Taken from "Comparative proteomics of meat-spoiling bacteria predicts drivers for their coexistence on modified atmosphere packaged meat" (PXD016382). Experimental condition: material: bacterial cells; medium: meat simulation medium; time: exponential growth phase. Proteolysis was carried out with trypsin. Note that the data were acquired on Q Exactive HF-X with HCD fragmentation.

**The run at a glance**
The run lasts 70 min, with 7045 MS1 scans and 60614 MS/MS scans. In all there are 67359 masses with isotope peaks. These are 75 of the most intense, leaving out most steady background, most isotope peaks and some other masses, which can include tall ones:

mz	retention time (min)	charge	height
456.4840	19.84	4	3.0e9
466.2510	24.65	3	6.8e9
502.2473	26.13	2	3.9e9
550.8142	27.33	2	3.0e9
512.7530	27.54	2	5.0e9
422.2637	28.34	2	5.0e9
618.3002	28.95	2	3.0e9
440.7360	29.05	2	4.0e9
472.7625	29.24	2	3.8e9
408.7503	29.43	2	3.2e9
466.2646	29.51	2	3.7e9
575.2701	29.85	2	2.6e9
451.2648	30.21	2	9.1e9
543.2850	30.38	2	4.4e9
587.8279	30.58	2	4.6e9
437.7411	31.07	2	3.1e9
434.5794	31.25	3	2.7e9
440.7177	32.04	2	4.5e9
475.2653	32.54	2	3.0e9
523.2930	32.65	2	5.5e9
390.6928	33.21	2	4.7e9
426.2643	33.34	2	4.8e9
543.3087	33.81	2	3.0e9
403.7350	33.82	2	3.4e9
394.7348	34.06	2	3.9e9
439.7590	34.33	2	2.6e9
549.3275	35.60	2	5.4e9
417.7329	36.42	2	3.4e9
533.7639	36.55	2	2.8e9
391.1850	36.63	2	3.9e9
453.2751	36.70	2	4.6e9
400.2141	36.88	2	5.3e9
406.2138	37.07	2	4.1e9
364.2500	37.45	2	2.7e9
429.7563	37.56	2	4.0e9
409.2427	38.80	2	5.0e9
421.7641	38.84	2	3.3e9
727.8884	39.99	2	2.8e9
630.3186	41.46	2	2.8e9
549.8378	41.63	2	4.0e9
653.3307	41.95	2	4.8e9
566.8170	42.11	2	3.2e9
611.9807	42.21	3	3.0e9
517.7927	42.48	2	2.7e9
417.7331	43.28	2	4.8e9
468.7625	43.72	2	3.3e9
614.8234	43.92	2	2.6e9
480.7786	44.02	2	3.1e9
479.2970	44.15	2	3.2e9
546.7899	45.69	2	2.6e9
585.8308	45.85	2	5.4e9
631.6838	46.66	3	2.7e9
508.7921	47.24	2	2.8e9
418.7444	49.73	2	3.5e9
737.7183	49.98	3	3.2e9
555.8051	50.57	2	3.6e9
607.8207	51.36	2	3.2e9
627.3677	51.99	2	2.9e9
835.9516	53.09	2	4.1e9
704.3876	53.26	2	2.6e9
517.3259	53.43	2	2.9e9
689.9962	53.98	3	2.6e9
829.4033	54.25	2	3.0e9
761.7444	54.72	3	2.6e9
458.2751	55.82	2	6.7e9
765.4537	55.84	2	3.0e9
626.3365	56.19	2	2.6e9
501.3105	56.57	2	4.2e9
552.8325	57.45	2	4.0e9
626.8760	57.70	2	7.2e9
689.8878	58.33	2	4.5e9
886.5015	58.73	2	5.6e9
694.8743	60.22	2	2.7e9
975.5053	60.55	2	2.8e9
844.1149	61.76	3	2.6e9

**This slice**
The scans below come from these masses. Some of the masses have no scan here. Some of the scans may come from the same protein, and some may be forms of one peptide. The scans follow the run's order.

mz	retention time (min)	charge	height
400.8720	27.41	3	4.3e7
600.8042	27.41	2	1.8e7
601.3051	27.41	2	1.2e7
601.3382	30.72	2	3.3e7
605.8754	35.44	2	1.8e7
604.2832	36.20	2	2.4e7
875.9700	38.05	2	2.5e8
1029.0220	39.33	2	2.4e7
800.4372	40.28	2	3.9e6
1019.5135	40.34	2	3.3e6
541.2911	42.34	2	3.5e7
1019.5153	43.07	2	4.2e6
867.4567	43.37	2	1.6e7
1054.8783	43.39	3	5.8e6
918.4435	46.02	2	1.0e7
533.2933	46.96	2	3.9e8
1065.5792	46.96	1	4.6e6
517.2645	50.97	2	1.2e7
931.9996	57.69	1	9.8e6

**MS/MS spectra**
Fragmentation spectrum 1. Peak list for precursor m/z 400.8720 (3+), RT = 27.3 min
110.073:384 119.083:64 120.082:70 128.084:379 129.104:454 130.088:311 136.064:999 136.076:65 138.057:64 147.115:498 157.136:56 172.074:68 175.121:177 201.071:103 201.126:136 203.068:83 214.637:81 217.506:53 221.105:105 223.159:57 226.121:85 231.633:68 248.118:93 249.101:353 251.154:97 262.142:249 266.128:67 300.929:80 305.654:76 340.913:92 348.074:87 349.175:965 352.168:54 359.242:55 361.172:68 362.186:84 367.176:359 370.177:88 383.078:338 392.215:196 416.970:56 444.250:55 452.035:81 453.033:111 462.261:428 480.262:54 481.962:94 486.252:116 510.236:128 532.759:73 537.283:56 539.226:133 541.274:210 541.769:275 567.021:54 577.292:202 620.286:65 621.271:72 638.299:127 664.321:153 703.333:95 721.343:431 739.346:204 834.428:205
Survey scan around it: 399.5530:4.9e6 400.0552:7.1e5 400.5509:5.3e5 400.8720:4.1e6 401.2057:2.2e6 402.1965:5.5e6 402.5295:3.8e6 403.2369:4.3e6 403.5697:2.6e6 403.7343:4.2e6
Interpreted peaks:
147.115 → y1
262.142 → y2
349.175 → y3
462.261 → y4
231.633 → y4++
577.292 → y5
664.321 → y6
721.343 → y7
361.172 → y7++
834.428 → y8
486.252 → y9++
367.176 → b3
480.262 → b4
537.283 → b5
739.346 → b7
370.177 → b7++
129.104 → y1-H2O
130.088 → y1-NH3
444.250 → y4-H2O
703.333 → y7-H2O
352.168 → y7-H2O++
541.274 → y10-H2O++
541.769 → y10-NH3++
201.126 → internal LS
203.068 → internal SD
223.159 → internal HL-CO
251.154 → internal HL
266.128 → internal QH
110.073 → imm H
Rank 1: TQHLGSDLSDK (secure, 99%)
Source protein: ABC-2 type transporter transmembrane domain-containing protein (C122C_1667, A0ABM9VAJ8)

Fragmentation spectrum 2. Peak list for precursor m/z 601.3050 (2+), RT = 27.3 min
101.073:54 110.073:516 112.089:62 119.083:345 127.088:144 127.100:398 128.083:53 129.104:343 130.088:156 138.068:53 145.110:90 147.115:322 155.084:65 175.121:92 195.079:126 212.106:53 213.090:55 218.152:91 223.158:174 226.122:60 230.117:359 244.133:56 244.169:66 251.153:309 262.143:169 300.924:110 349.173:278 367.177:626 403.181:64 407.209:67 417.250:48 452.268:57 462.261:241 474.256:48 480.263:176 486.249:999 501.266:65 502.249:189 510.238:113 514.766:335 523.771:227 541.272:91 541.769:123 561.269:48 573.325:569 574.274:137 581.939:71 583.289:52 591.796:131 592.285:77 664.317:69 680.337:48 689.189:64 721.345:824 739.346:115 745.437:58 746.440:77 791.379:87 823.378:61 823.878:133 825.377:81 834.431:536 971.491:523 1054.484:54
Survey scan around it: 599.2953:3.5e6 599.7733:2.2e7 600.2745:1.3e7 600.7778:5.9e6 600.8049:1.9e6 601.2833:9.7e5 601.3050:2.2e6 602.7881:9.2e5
Interpreted peaks:
147.115 → y1
262.143 → y2
349.173 → y3
462.261 → y4
664.317 → y6
721.345 → y7
834.431 → y8
971.491 → y9
486.249 → y9++
230.117 → b2
367.177 → b3
480.263 → b4
739.346 → b7
1054.484 → b10
129.104 → y1-H2O
130.088 → y1-NH3
244.133 → y2-H2O
541.272 → y10-H2O++
541.769 → y10-NH3++
212.106 → b2-H2O
213.090 → b2-NH3
452.268 → a4
591.796 → parent-H2O++
592.285 → parent-NH3++
223.158 → internal HL-CO
251.153 → internal HL
101.073 → imm Q
110.073 → imm H
Rank 1: TQHLGSDLSDK with an M+1 precursor (secure, 99%)
Source protein: ABC-2 type transporter transmembrane domain-containing protein (C122C_1667, A0ABM9VAJ8)

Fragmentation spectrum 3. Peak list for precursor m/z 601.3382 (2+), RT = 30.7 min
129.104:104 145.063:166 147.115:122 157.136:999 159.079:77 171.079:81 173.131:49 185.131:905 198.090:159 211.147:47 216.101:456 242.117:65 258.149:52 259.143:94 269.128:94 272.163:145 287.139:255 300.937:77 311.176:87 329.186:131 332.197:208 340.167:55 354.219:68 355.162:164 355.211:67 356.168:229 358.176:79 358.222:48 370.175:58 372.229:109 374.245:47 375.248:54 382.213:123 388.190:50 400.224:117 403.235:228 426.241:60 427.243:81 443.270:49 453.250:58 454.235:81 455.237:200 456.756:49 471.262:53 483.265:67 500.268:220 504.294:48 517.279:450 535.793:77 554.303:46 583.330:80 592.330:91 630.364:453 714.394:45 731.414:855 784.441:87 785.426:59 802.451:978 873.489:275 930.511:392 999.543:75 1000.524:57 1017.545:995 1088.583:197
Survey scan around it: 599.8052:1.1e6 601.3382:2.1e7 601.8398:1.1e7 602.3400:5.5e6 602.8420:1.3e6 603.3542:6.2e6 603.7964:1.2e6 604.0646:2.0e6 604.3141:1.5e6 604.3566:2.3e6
Interpreted peaks:
147.115 → y1
332.197 → y3
403.235 → y4
517.279 → y5
630.364 → y6
731.414 → y7
802.451 → y8
873.489 → y9
930.511 → y10
1017.545 → y11
1088.583 → y12
185.131 → b2
272.163 → b3
329.186 → b4
400.224 → b5
471.262 → b6
129.104 → y1-H2O
258.149 → y2-NH3
784.441 → y8-H2O
785.426 → y8-NH3
456.756 → y10-H2O++
999.543 → y11-H2O
1000.524 → y11-NH3
500.268 → y11-H2O++
535.793 → y12-H2O++
311.176 → b4-H2O
382.213 → b5-H2O
453.250 → b6-H2O
554.303 → b7-H2O
157.136 → a2
372.229 → a5
443.270 → a6
592.330 → parent-H2O++
145.063 → internal SG
159.079 → internal AS
198.090 → internal ASG-H2O
216.101 → internal ASG
287.139 → internal ASGA
Rank 1: LASGAATLNAGQK (secure, 99%)
Source protein: ABC-2 type transporter transmembrane domain-containing protein (C122C_1667, A0ABM9VAJ8)

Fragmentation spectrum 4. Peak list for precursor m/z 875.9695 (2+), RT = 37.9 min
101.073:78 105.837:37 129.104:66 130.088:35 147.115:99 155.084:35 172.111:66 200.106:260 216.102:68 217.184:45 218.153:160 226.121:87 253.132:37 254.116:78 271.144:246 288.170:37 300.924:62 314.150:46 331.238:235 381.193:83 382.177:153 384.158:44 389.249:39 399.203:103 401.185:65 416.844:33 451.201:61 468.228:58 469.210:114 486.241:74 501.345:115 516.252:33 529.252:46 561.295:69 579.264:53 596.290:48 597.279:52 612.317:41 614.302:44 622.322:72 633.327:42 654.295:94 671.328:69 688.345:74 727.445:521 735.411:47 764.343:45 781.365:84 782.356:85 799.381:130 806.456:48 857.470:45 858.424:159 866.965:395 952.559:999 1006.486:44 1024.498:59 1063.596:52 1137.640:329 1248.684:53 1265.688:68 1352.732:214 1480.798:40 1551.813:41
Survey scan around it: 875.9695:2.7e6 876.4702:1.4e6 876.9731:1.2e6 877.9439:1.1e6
Interpreted peaks:
147.115 → y1
218.153 → y2
331.238 → y3
501.345 → y5
727.445 → y7
952.559 → y9
1137.640 → y11
1352.732 → y13
1480.798 → y14
200.106 → b2
271.144 → b3
399.203 → b4
486.241 → b5
614.302 → b6
799.381 → b8
1024.498 → b10
129.104 → y1-H2O
130.088 → y1-NH3
1063.596 → y10-NH3
1248.684 → y12-NH3
253.132 → b3-H2O
254.116 → b3-NH3
381.193 → b4-H2O
382.177 → b4-NH3
468.228 → b5-H2O
469.210 → b5-NH3
596.290 → b6-H2O
654.295 → b7-NH3
781.365 → b8-H2O
782.356 → b8-NH3
1006.486 → b10-H2O
101.073 → a1
172.111 → a2
866.965 → parent-H2O++
216.102 → internal QS
226.121 → internal QP
314.150 → internal QGQ
401.185 → internal QSQG
Rank 1: QAAQSQGQPQPEGILAK (secure, 99%)
Source protein: a variant or close relative of ATP-dependent protease ATP-binding subunit clpL (C122C_1556, A0ABM9V7L8)

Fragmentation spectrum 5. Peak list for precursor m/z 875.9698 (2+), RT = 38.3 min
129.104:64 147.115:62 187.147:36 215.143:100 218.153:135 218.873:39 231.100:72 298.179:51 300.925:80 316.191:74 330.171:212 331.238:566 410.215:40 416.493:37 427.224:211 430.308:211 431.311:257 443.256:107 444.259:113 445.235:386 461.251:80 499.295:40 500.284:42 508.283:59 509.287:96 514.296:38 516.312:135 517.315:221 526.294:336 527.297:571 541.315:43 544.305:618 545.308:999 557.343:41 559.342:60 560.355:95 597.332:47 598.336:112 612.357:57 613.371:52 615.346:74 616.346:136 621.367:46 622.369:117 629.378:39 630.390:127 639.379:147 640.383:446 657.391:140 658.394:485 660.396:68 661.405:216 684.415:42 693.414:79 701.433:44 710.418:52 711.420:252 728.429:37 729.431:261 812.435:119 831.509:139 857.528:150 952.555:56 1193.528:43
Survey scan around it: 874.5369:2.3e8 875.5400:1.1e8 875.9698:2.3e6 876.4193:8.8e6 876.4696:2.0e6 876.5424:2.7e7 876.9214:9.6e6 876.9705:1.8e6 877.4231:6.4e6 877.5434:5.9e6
The same precursor as scan 4 and at about the same time. The peaks in common include that scan's y1, y2, y3 and y9.
Interpreted peaks:
147.115 → y1
218.153 → y2
331.238 → y3
630.390 → y6
952.555 → y9
129.104 → y1-H2O
710.418 → y7-NH3
Rank 1: QAAQSQGQPQPEGILAK (probable, 90%)
Source protein: a variant or close relative of ATP-dependent protease ATP-binding subunit clpL (C122C_1556, A0ABM9V7L8)

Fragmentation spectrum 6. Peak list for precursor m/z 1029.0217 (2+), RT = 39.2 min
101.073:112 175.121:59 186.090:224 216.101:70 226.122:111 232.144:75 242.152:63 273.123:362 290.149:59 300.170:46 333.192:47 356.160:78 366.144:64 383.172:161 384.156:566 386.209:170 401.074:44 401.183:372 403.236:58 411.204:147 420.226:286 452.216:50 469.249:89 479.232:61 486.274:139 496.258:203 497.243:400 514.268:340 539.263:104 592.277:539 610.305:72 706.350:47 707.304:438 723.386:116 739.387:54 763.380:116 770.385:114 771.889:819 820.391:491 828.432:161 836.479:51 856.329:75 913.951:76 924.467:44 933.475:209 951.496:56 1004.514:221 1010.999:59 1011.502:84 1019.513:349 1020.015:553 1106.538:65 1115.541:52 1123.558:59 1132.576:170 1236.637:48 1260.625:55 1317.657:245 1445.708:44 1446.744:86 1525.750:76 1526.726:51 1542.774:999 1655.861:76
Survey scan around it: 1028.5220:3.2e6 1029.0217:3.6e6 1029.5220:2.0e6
Interpreted peaks:
175.121 → y1
232.144 → y2
333.192 → y3
420.226 → y4
592.277 → y6
707.304 → y7
820.391 → y8
933.475 → y9
1004.514 → y10
1132.576 → y11
1260.625 → y12
1317.657 → y13
1445.708 → y14
1542.774 → y15
771.889 → y15++
1655.861 → y16
828.432 → y16++
216.101 → b2
273.123 → b3
401.183 → b4
514.268 → b5
739.387 → b7
924.467 → b9
1123.558 → b11
1115.541 → y11-NH3
1525.750 → y15-NH3
763.380 → y15-NH3++
383.172 → b4-H2O
384.156 → b4-NH3
496.258 → b5-H2O
497.243 → b5-NH3
1106.538 → b11-NH3
1446.744 → b14-H2O
101.073 → a1
486.274 → a5
1019.513 → parent-H2O++
1020.015 → parent-NH3++
186.090 → internal GQ
226.122 → internal PQ
242.152 → internal QL
386.209 → internal SGQL
411.204 → internal PQGQ
539.263 → internal PQGQQ
610.305 → internal PQGQQA
Rank 1: QSGQLPQGQQAIIN(deam)GDSTGR with an M+1 precursor (probable, 90%)
Source protein: ATP-dependent protease ATP-binding subunit clpL (C122C_1556, A0ABM9V7L8)

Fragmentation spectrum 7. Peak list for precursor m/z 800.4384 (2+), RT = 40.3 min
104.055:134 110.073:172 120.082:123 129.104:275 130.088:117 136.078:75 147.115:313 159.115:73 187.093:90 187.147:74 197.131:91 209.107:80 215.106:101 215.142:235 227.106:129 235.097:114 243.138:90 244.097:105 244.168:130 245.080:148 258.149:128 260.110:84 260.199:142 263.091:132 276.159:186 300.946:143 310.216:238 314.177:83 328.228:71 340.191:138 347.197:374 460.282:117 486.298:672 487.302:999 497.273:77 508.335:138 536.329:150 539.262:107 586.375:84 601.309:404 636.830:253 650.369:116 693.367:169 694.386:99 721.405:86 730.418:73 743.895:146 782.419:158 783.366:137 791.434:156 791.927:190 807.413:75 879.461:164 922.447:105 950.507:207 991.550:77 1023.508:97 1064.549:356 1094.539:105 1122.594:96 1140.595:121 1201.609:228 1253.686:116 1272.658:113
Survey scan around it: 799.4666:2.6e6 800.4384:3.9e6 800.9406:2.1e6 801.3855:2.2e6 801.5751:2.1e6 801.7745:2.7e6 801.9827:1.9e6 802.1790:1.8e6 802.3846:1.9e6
Interpreted peaks:
147.115 → y1
276.159 → y2
347.197 → y3
460.282 → y4
694.386 → y6
879.461 → y8
950.507 → y9
1064.549 → y10
1201.609 → y11
601.309 → y11++
1272.658 → y12
636.830 → y12++
693.367 → y13++
743.895 → y14++
215.142 → b2
328.228 → b3
536.329 → b5
650.369 → b6
721.405 → b7
1140.595 → b11
1253.686 → b12
129.104 → y1-H2O
130.088 → y1-NH3
258.149 → y2-H2O
197.131 → b2-H2O
310.216 → b3-H2O
1122.594 → b11-H2O
187.147 → a2
791.434 → parent-H2O++
791.927 → parent-NH3++
209.107 → internal AH
314.177 → internal IAE
110.073 → imm H
120.082 → imm F
Rank 1: ITIAHNAGQSFIAEK (secure, 99%)
Source protein: ABC-2 type transporter transmembrane domain-containing protein (C122C_1667, A0ABM9VAJ8)

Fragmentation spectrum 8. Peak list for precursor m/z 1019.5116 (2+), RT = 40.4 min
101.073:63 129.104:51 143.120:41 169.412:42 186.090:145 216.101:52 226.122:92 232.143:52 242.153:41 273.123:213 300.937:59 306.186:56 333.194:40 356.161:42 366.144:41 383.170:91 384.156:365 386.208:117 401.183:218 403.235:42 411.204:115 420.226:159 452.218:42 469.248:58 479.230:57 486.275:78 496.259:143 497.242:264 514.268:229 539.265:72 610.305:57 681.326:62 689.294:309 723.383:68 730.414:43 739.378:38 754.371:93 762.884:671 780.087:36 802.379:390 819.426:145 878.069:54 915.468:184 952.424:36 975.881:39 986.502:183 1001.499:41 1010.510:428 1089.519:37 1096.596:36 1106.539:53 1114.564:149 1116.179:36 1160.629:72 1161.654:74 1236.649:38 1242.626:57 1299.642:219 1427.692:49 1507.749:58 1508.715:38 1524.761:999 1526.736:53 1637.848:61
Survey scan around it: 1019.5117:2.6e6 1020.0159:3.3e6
Interpreted peaks:
232.143 → y2
333.194 → y3
420.226 → y4
384.156 → b4
497.242 → b5
1106.539 → b11
689.294 → y7-NH3
802.379 → y8-NH3
915.468 → y9-NH3
986.502 → y10-NH3
1114.564 → y11-NH3
1242.626 → y12-NH3
1299.642 → y13-NH3
1524.761 → y15-NH3
762.884 → y15-NH3++
1637.848 → y16-NH3
819.426 → y16-NH3++
366.144 → b4-H2O
479.230 → b5-H2O
1089.519 → b11-NH3
356.161 → a4
469.248 → a5
1010.510 → parent-H2O++
186.090 → internal GQ
226.122 → internal PQ
242.153 → internal QL
273.123 → internal SGQ
386.208 → internal SGQL
411.204 → internal PQGQ
539.265 → internal PQGQQ
610.305 → internal PQGQQA
101.073 → imm Q
Rank 1: (pyro)-QSGQLPQGQQAIINGDSTGR (probable, 90%)
Source protein: ATP-dependent protease ATP-binding subunit clpL (C122C_1556, A0ABM9V7L8)

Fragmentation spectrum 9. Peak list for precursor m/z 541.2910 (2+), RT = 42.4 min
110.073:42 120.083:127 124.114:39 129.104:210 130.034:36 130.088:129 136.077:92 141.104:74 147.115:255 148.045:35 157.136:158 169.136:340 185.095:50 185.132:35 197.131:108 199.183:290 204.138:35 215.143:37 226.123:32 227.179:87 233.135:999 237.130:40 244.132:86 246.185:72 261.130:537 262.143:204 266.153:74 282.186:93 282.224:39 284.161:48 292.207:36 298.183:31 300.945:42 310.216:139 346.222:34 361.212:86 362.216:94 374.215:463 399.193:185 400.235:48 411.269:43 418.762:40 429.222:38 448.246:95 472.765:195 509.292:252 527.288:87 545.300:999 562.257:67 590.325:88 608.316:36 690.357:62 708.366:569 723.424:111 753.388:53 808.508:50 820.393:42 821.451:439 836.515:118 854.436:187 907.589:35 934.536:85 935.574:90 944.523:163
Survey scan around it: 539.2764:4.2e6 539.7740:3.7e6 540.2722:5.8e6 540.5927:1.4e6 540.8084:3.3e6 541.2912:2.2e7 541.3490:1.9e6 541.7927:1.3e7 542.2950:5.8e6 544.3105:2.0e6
Interpreted peaks:
147.115 → y1
262.143 → y2
361.212 → y3
448.246 → y4
545.300 → y5
708.366 → y6
821.451 → y7
934.536 → y8
261.130 → b2
374.215 → b3
129.104 → y1-H2O
130.088 → y1-NH3
244.132 → y2-H2O
527.288 → y5-H2O
690.357 → y6-H2O
197.131 → b2-CH4SO
310.216 → b3-CH4SO
233.135 → a2
346.222 → a3
509.292 → parent-CH4SO++
185.095 → internal PS
199.183 → internal LL-CO
227.179 → internal LL
399.193 → internal PSVD
136.077 → imm Y
Rank 1: M(ox)LLYPSVDK (secure, 99%)
Source protein: DNA-directed RNA polymerase subunit omega (rpoZ, A0A9Q3SYA3)

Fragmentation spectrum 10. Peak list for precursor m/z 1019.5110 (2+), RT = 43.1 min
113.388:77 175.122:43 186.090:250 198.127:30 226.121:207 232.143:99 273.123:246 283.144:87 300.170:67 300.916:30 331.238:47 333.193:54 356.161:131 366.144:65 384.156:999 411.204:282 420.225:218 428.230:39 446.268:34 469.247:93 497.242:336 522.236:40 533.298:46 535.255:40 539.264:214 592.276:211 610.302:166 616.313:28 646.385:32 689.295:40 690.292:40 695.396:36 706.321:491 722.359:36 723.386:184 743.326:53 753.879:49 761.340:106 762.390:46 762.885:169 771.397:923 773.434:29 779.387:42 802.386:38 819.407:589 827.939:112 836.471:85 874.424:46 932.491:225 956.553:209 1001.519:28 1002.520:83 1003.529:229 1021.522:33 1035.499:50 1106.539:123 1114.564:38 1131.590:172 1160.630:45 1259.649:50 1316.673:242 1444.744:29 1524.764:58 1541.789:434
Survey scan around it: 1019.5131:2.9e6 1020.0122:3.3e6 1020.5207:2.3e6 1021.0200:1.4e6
Same precursor as scan 8, but 3 min later. Shared peaks include scan 8's b4, b5, b11, y2, y3 and y4.
Interpreted peaks:
175.122 → y1
232.143 → y2
333.193 → y3
420.225 → y4
535.255 → y5
592.276 → y6
706.321 → y7
819.407 → y8
932.491 → y9
1003.529 → y10
1131.590 → y11
1259.649 → y12
1316.673 → y13
1444.744 → y14
1541.789 → y15
771.397 → y15++
827.939 → y16++
384.156 → b4
497.242 → b5
722.359 → b7
1035.499 → b10
1106.539 → b11
689.295 → y7-NH3
802.386 → y8-NH3
1114.564 → y11-NH3
1524.764 → y15-NH3
762.390 → y15-H2O++
762.885 → y15-NH3++
366.144 → b4-H2O
356.161 → a4
469.247 → a5
186.090 → internal GQ
198.127 → internal PQ-CO
226.121 → internal PQ
273.123 → internal SGQ
283.144 → internal PQG
411.204 → internal PQGQ
539.264 → internal PQGQQ
610.302 → internal PQGQQA
Rank 1: (pyro)-QSGQLPQGQQAIINGDSTGR (secure, 99%)
Source protein: ATP-dependent protease ATP-binding subunit clpL (C122C_1556, A0ABM9V7L8)

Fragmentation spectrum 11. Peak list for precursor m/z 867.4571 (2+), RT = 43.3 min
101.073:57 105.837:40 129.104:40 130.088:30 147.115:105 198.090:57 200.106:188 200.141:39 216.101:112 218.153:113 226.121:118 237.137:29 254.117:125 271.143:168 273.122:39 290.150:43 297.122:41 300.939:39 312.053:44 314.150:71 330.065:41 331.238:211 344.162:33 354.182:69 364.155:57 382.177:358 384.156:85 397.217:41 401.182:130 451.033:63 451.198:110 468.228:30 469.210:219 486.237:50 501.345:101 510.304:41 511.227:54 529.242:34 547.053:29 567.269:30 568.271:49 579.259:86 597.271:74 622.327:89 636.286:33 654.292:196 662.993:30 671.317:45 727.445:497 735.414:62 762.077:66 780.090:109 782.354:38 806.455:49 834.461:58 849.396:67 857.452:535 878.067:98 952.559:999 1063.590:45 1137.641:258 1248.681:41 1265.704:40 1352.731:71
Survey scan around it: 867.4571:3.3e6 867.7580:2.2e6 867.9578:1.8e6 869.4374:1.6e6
Relative to scan 4, this peptide measures about 17.02 Da lighter. Shared peaks include that scan's y1, y2, y3, y5, y7, y9, y11 and y13. Moved by the same mass: that scan's b3 to 254.117, b4 to 382.177, b5 to 469.210, b6 to 597.271, b8 to 782.354.
Interpreted peaks:
147.115 → y1
218.153 → y2
331.238 → y3
501.345 → y5
727.445 → y7
952.559 → y9
1137.641 → y11
1265.704 → y12
1352.731 → y13
254.117 → b3
382.177 → b4
469.210 → b5
597.271 → b6
654.292 → b7
782.354 → b8
129.104 → y1-H2O
130.088 → y1-NH3
200.141 → y2-H2O
1063.590 → y10-NH3
1248.681 → y12-NH3
451.198 → b5-H2O
579.259 → b6-H2O
636.286 → b7-H2O
226.121 → a3
354.182 → a4
198.090 → internal QS-H2O
200.106 → internal AQ
216.101 → internal QS
271.143 → internal AAQ
273.122 → internal SQG
314.150 → internal QGQ
344.162 → internal QSQ
401.182 → internal QSQG
622.327 → internal PQPEGI
101.073 → imm Q
Rank 1: (pyro)-QAAQSQGQPQPEGILAK (secure, 99%)
Source protein: a variant or close relative of ATP-dependent protease ATP-binding subunit clpL (C122C_1556, A0ABM9V7L8)

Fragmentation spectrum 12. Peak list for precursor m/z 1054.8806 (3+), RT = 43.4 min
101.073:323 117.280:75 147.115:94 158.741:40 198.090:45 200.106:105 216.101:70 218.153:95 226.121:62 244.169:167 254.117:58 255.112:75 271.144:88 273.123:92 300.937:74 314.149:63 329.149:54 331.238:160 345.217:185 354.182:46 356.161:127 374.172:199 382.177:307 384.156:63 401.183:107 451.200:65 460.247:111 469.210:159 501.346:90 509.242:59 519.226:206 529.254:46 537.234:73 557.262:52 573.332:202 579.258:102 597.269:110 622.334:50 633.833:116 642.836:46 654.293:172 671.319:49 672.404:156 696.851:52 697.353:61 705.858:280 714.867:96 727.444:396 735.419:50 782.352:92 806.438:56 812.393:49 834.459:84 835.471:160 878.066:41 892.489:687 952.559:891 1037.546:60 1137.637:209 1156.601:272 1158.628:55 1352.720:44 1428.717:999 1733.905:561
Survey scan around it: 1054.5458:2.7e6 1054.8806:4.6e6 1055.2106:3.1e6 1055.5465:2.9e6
Interpreted peaks:
147.115 → y1
218.153 → y2
331.238 → y3
501.346 → y5
727.444 → y7
952.559 → y9
1137.637 → y11
1352.720 → y13
314.149 → b3
101.073 → a1
255.112 → internal SQG-H2O
273.123 → internal SQG
354.182 → internal QPQ
401.183 → internal QSQG
509.242 → internal PQPEG
Rank 1: QGQQAIINGDSTGRQGAQSQGQPQPEGILAK (probable, 90%)
Source protein: ATP-dependent protease ATP-binding subunit clpL (C122C_1556, A0ABM9V7L8)

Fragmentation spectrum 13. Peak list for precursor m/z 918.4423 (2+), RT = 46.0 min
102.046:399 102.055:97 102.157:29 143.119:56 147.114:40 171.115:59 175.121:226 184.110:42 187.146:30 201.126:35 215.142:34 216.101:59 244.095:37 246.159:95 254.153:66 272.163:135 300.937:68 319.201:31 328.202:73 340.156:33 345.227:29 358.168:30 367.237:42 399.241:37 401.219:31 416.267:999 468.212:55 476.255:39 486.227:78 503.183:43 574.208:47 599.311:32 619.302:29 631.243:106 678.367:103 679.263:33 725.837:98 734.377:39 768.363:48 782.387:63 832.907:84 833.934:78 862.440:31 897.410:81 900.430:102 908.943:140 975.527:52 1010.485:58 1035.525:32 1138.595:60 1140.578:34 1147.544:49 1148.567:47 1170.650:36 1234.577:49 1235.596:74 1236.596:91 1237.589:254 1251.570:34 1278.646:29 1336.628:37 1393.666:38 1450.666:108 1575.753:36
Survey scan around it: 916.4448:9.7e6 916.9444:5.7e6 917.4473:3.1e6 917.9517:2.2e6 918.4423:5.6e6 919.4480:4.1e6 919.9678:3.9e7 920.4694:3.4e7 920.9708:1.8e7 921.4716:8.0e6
Interpreted peaks:
147.114 → y1
1237.589 → y11
619.302 → y11++
358.168 → b3
486.227 → b5
599.311 → b6
1575.753 → y15-H2O
340.156 → b3-H2O
468.212 → b5-H2O
678.367 → b7-H2O
102.055 → a1
215.142 → a2
Rank 1: ELDAGLPATQETFNSN(deam)K (outside chance, 20%); ELDAGLPATQETFN(deam)SNK (outside chance, 5%); none of these (favoured, 75%)
Same sequence; the site is what is uncertain.
Source protein: DNA-directed RNA polymerase subunit omega (rpoZ, A0A9Q3SYA3), if the peptide is right

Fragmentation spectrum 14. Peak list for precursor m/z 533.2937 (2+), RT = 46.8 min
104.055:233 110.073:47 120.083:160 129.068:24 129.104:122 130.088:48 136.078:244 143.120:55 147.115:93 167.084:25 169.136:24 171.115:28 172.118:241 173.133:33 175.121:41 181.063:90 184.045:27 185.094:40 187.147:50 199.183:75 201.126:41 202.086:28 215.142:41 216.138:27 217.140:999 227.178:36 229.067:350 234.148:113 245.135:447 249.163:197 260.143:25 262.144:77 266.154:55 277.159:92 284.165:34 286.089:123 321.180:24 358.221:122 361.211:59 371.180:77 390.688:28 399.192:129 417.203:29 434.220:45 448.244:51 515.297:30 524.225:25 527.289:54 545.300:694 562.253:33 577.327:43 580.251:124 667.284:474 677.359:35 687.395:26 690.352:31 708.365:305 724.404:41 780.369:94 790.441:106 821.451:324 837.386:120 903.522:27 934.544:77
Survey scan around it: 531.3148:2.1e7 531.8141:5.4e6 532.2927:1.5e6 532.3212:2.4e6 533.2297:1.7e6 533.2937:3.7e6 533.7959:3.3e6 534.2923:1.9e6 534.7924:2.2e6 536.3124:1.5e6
Against scan 9, this peptide measures about 15.99 Da lighter. The peaks in common include that scan's y1, y2, y3, y4, y5, y6, y7 and y8. Moved by the same mass: scan 9's b2 to 245.135, b3 to 358.221.
Interpreted peaks:
147.115 → y1
262.144 → y2
361.211 → y3
448.244 → y4
545.300 → y5
708.365 → y6
821.451 → y7
934.544 → y8
245.135 → b2
358.221 → b3
129.104 → y1-H2O
130.088 → y1-NH3
527.289 → y5-H2O
690.352 → y6-H2O
217.140 → a2
167.084 → internal PS-H2O
185.094 → internal PS
199.183 → internal LL-CO
227.178 → internal LL
249.163 → internal LY-CO
266.154 → internal PSV-H2O
277.159 → internal LY
284.165 → internal PSV
399.192 → internal PSVD
104.055 → imm M
136.078 → imm Y
Rank 1: MLLYPSVDK (secure, 99%)
Source protein: DNA-directed RNA polymerase subunit omega (rpoZ, A0A9Q3SYA3)

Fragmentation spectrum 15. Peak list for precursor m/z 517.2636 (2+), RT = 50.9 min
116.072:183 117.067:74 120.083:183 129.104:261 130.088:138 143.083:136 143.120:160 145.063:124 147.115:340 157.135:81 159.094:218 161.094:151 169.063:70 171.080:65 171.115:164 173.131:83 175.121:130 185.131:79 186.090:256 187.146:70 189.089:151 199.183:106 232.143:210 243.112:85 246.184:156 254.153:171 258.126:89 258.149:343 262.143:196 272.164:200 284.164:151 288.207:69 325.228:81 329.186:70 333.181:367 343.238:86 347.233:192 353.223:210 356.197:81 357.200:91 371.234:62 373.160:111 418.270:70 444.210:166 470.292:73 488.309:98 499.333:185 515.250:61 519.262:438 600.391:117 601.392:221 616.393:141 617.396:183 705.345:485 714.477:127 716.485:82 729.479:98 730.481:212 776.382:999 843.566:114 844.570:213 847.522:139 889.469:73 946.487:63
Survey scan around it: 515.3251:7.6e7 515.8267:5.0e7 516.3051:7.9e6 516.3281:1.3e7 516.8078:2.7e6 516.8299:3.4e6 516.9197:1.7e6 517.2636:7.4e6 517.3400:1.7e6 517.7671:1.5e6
Interpreted peaks:
147.115 → y1
262.143 → y2
333.181 → y3
519.262 → y4
705.345 → y5
776.382 → y6
889.469 → y7
946.487 → y8
145.063 → b2
258.149 → b3
329.186 → b4
129.104 → y1-H2O
130.088 → y1-NH3
117.067 → a2
444.210 → internal AWW
515.250 → internal AWWA
159.094 → imm W
Rank 1: SGIAWWADK (secure, 99%)
Source protein: ABC-2 type transporter transmembrane domain-containing protein (C122C_1667, A0ABM9VAJ8)

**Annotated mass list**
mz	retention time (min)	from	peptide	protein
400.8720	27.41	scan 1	TQHLGSDLSDK	ABC-2 type transporter transmembrane domain-containing protein (A0ABM9VAJ8)
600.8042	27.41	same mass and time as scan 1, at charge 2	TQHLGSDLSDK	ABC-2 type transporter transmembrane domain-containing protein (A0ABM9VAJ8)
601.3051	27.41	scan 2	TQHLGSDLSDK with an M+1 precursor	ABC-2 type transporter transmembrane domain-containing protein (A0ABM9VAJ8)
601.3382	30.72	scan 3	LASGAATLNAGQK	ABC-2 type transporter transmembrane domain-containing protein (A0ABM9VAJ8)
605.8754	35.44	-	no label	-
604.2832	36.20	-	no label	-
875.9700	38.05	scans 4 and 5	QAAQSQGQPQPEGILAK	a variant or close relative of ATP-dependent protease ATP-binding subunit clpL (A0ABM9V7L8)
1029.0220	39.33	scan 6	QSGQLPQGQQAIIN(deam)GDSTGR with an M+1 precursor	ATP-dependent protease ATP-binding subunit clpL (A0ABM9V7L8)
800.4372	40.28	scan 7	ITIAHNAGQSFIAEK	ABC-2 type transporter transmembrane domain-containing protein (A0ABM9VAJ8)
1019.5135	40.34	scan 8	(pyro)-QSGQLPQGQQAIINGDSTGR	ATP-dependent protease ATP-binding subunit clpL (A0ABM9V7L8)
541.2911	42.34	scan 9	M(ox)LLYPSVDK	rpoZ
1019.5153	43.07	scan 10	(pyro)-QSGQLPQGQQAIINGDSTGR	ATP-dependent protease ATP-binding subunit clpL (A0ABM9V7L8)
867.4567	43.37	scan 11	(pyro)-QAAQSQGQPQPEGILAK	a variant or close relative of ATP-dependent protease ATP-binding subunit clpL (A0ABM9V7L8)
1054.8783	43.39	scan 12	QGQQAIINGDSTGRQGAQSQGQPQPEGILAK	ATP-dependent protease ATP-binding subunit clpL (A0ABM9V7L8)
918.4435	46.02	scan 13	ELDAGLPATQETFNSN(deam)K (only a guess)	rpoZ, if the peptide is right
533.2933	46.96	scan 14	MLLYPSVDK	rpoZ
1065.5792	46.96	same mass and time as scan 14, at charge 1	MLLYPSVDK	rpoZ
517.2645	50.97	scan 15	SGIAWWADK	ABC-2 type transporter transmembrane domain-containing protein (A0ABM9VAJ8)
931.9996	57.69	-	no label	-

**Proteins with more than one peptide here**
- Scans 1, 2, 3, 7 and 15: 4 peptides of ABC-2 type transporter transmembrane domain-containing protein (C122C_1667, A0ABM9VAJ8). These scans cover residues 67-77, 130-144, 470-482 and 637-645 of its 793 residues.
- Scans 4, 5, 6, 8, 10, 11 and 12: 3 peptides of ATP-dependent protease ATP-binding subunit clpL (C122C_1556, A0ABM9V7L8) or of its close relatives.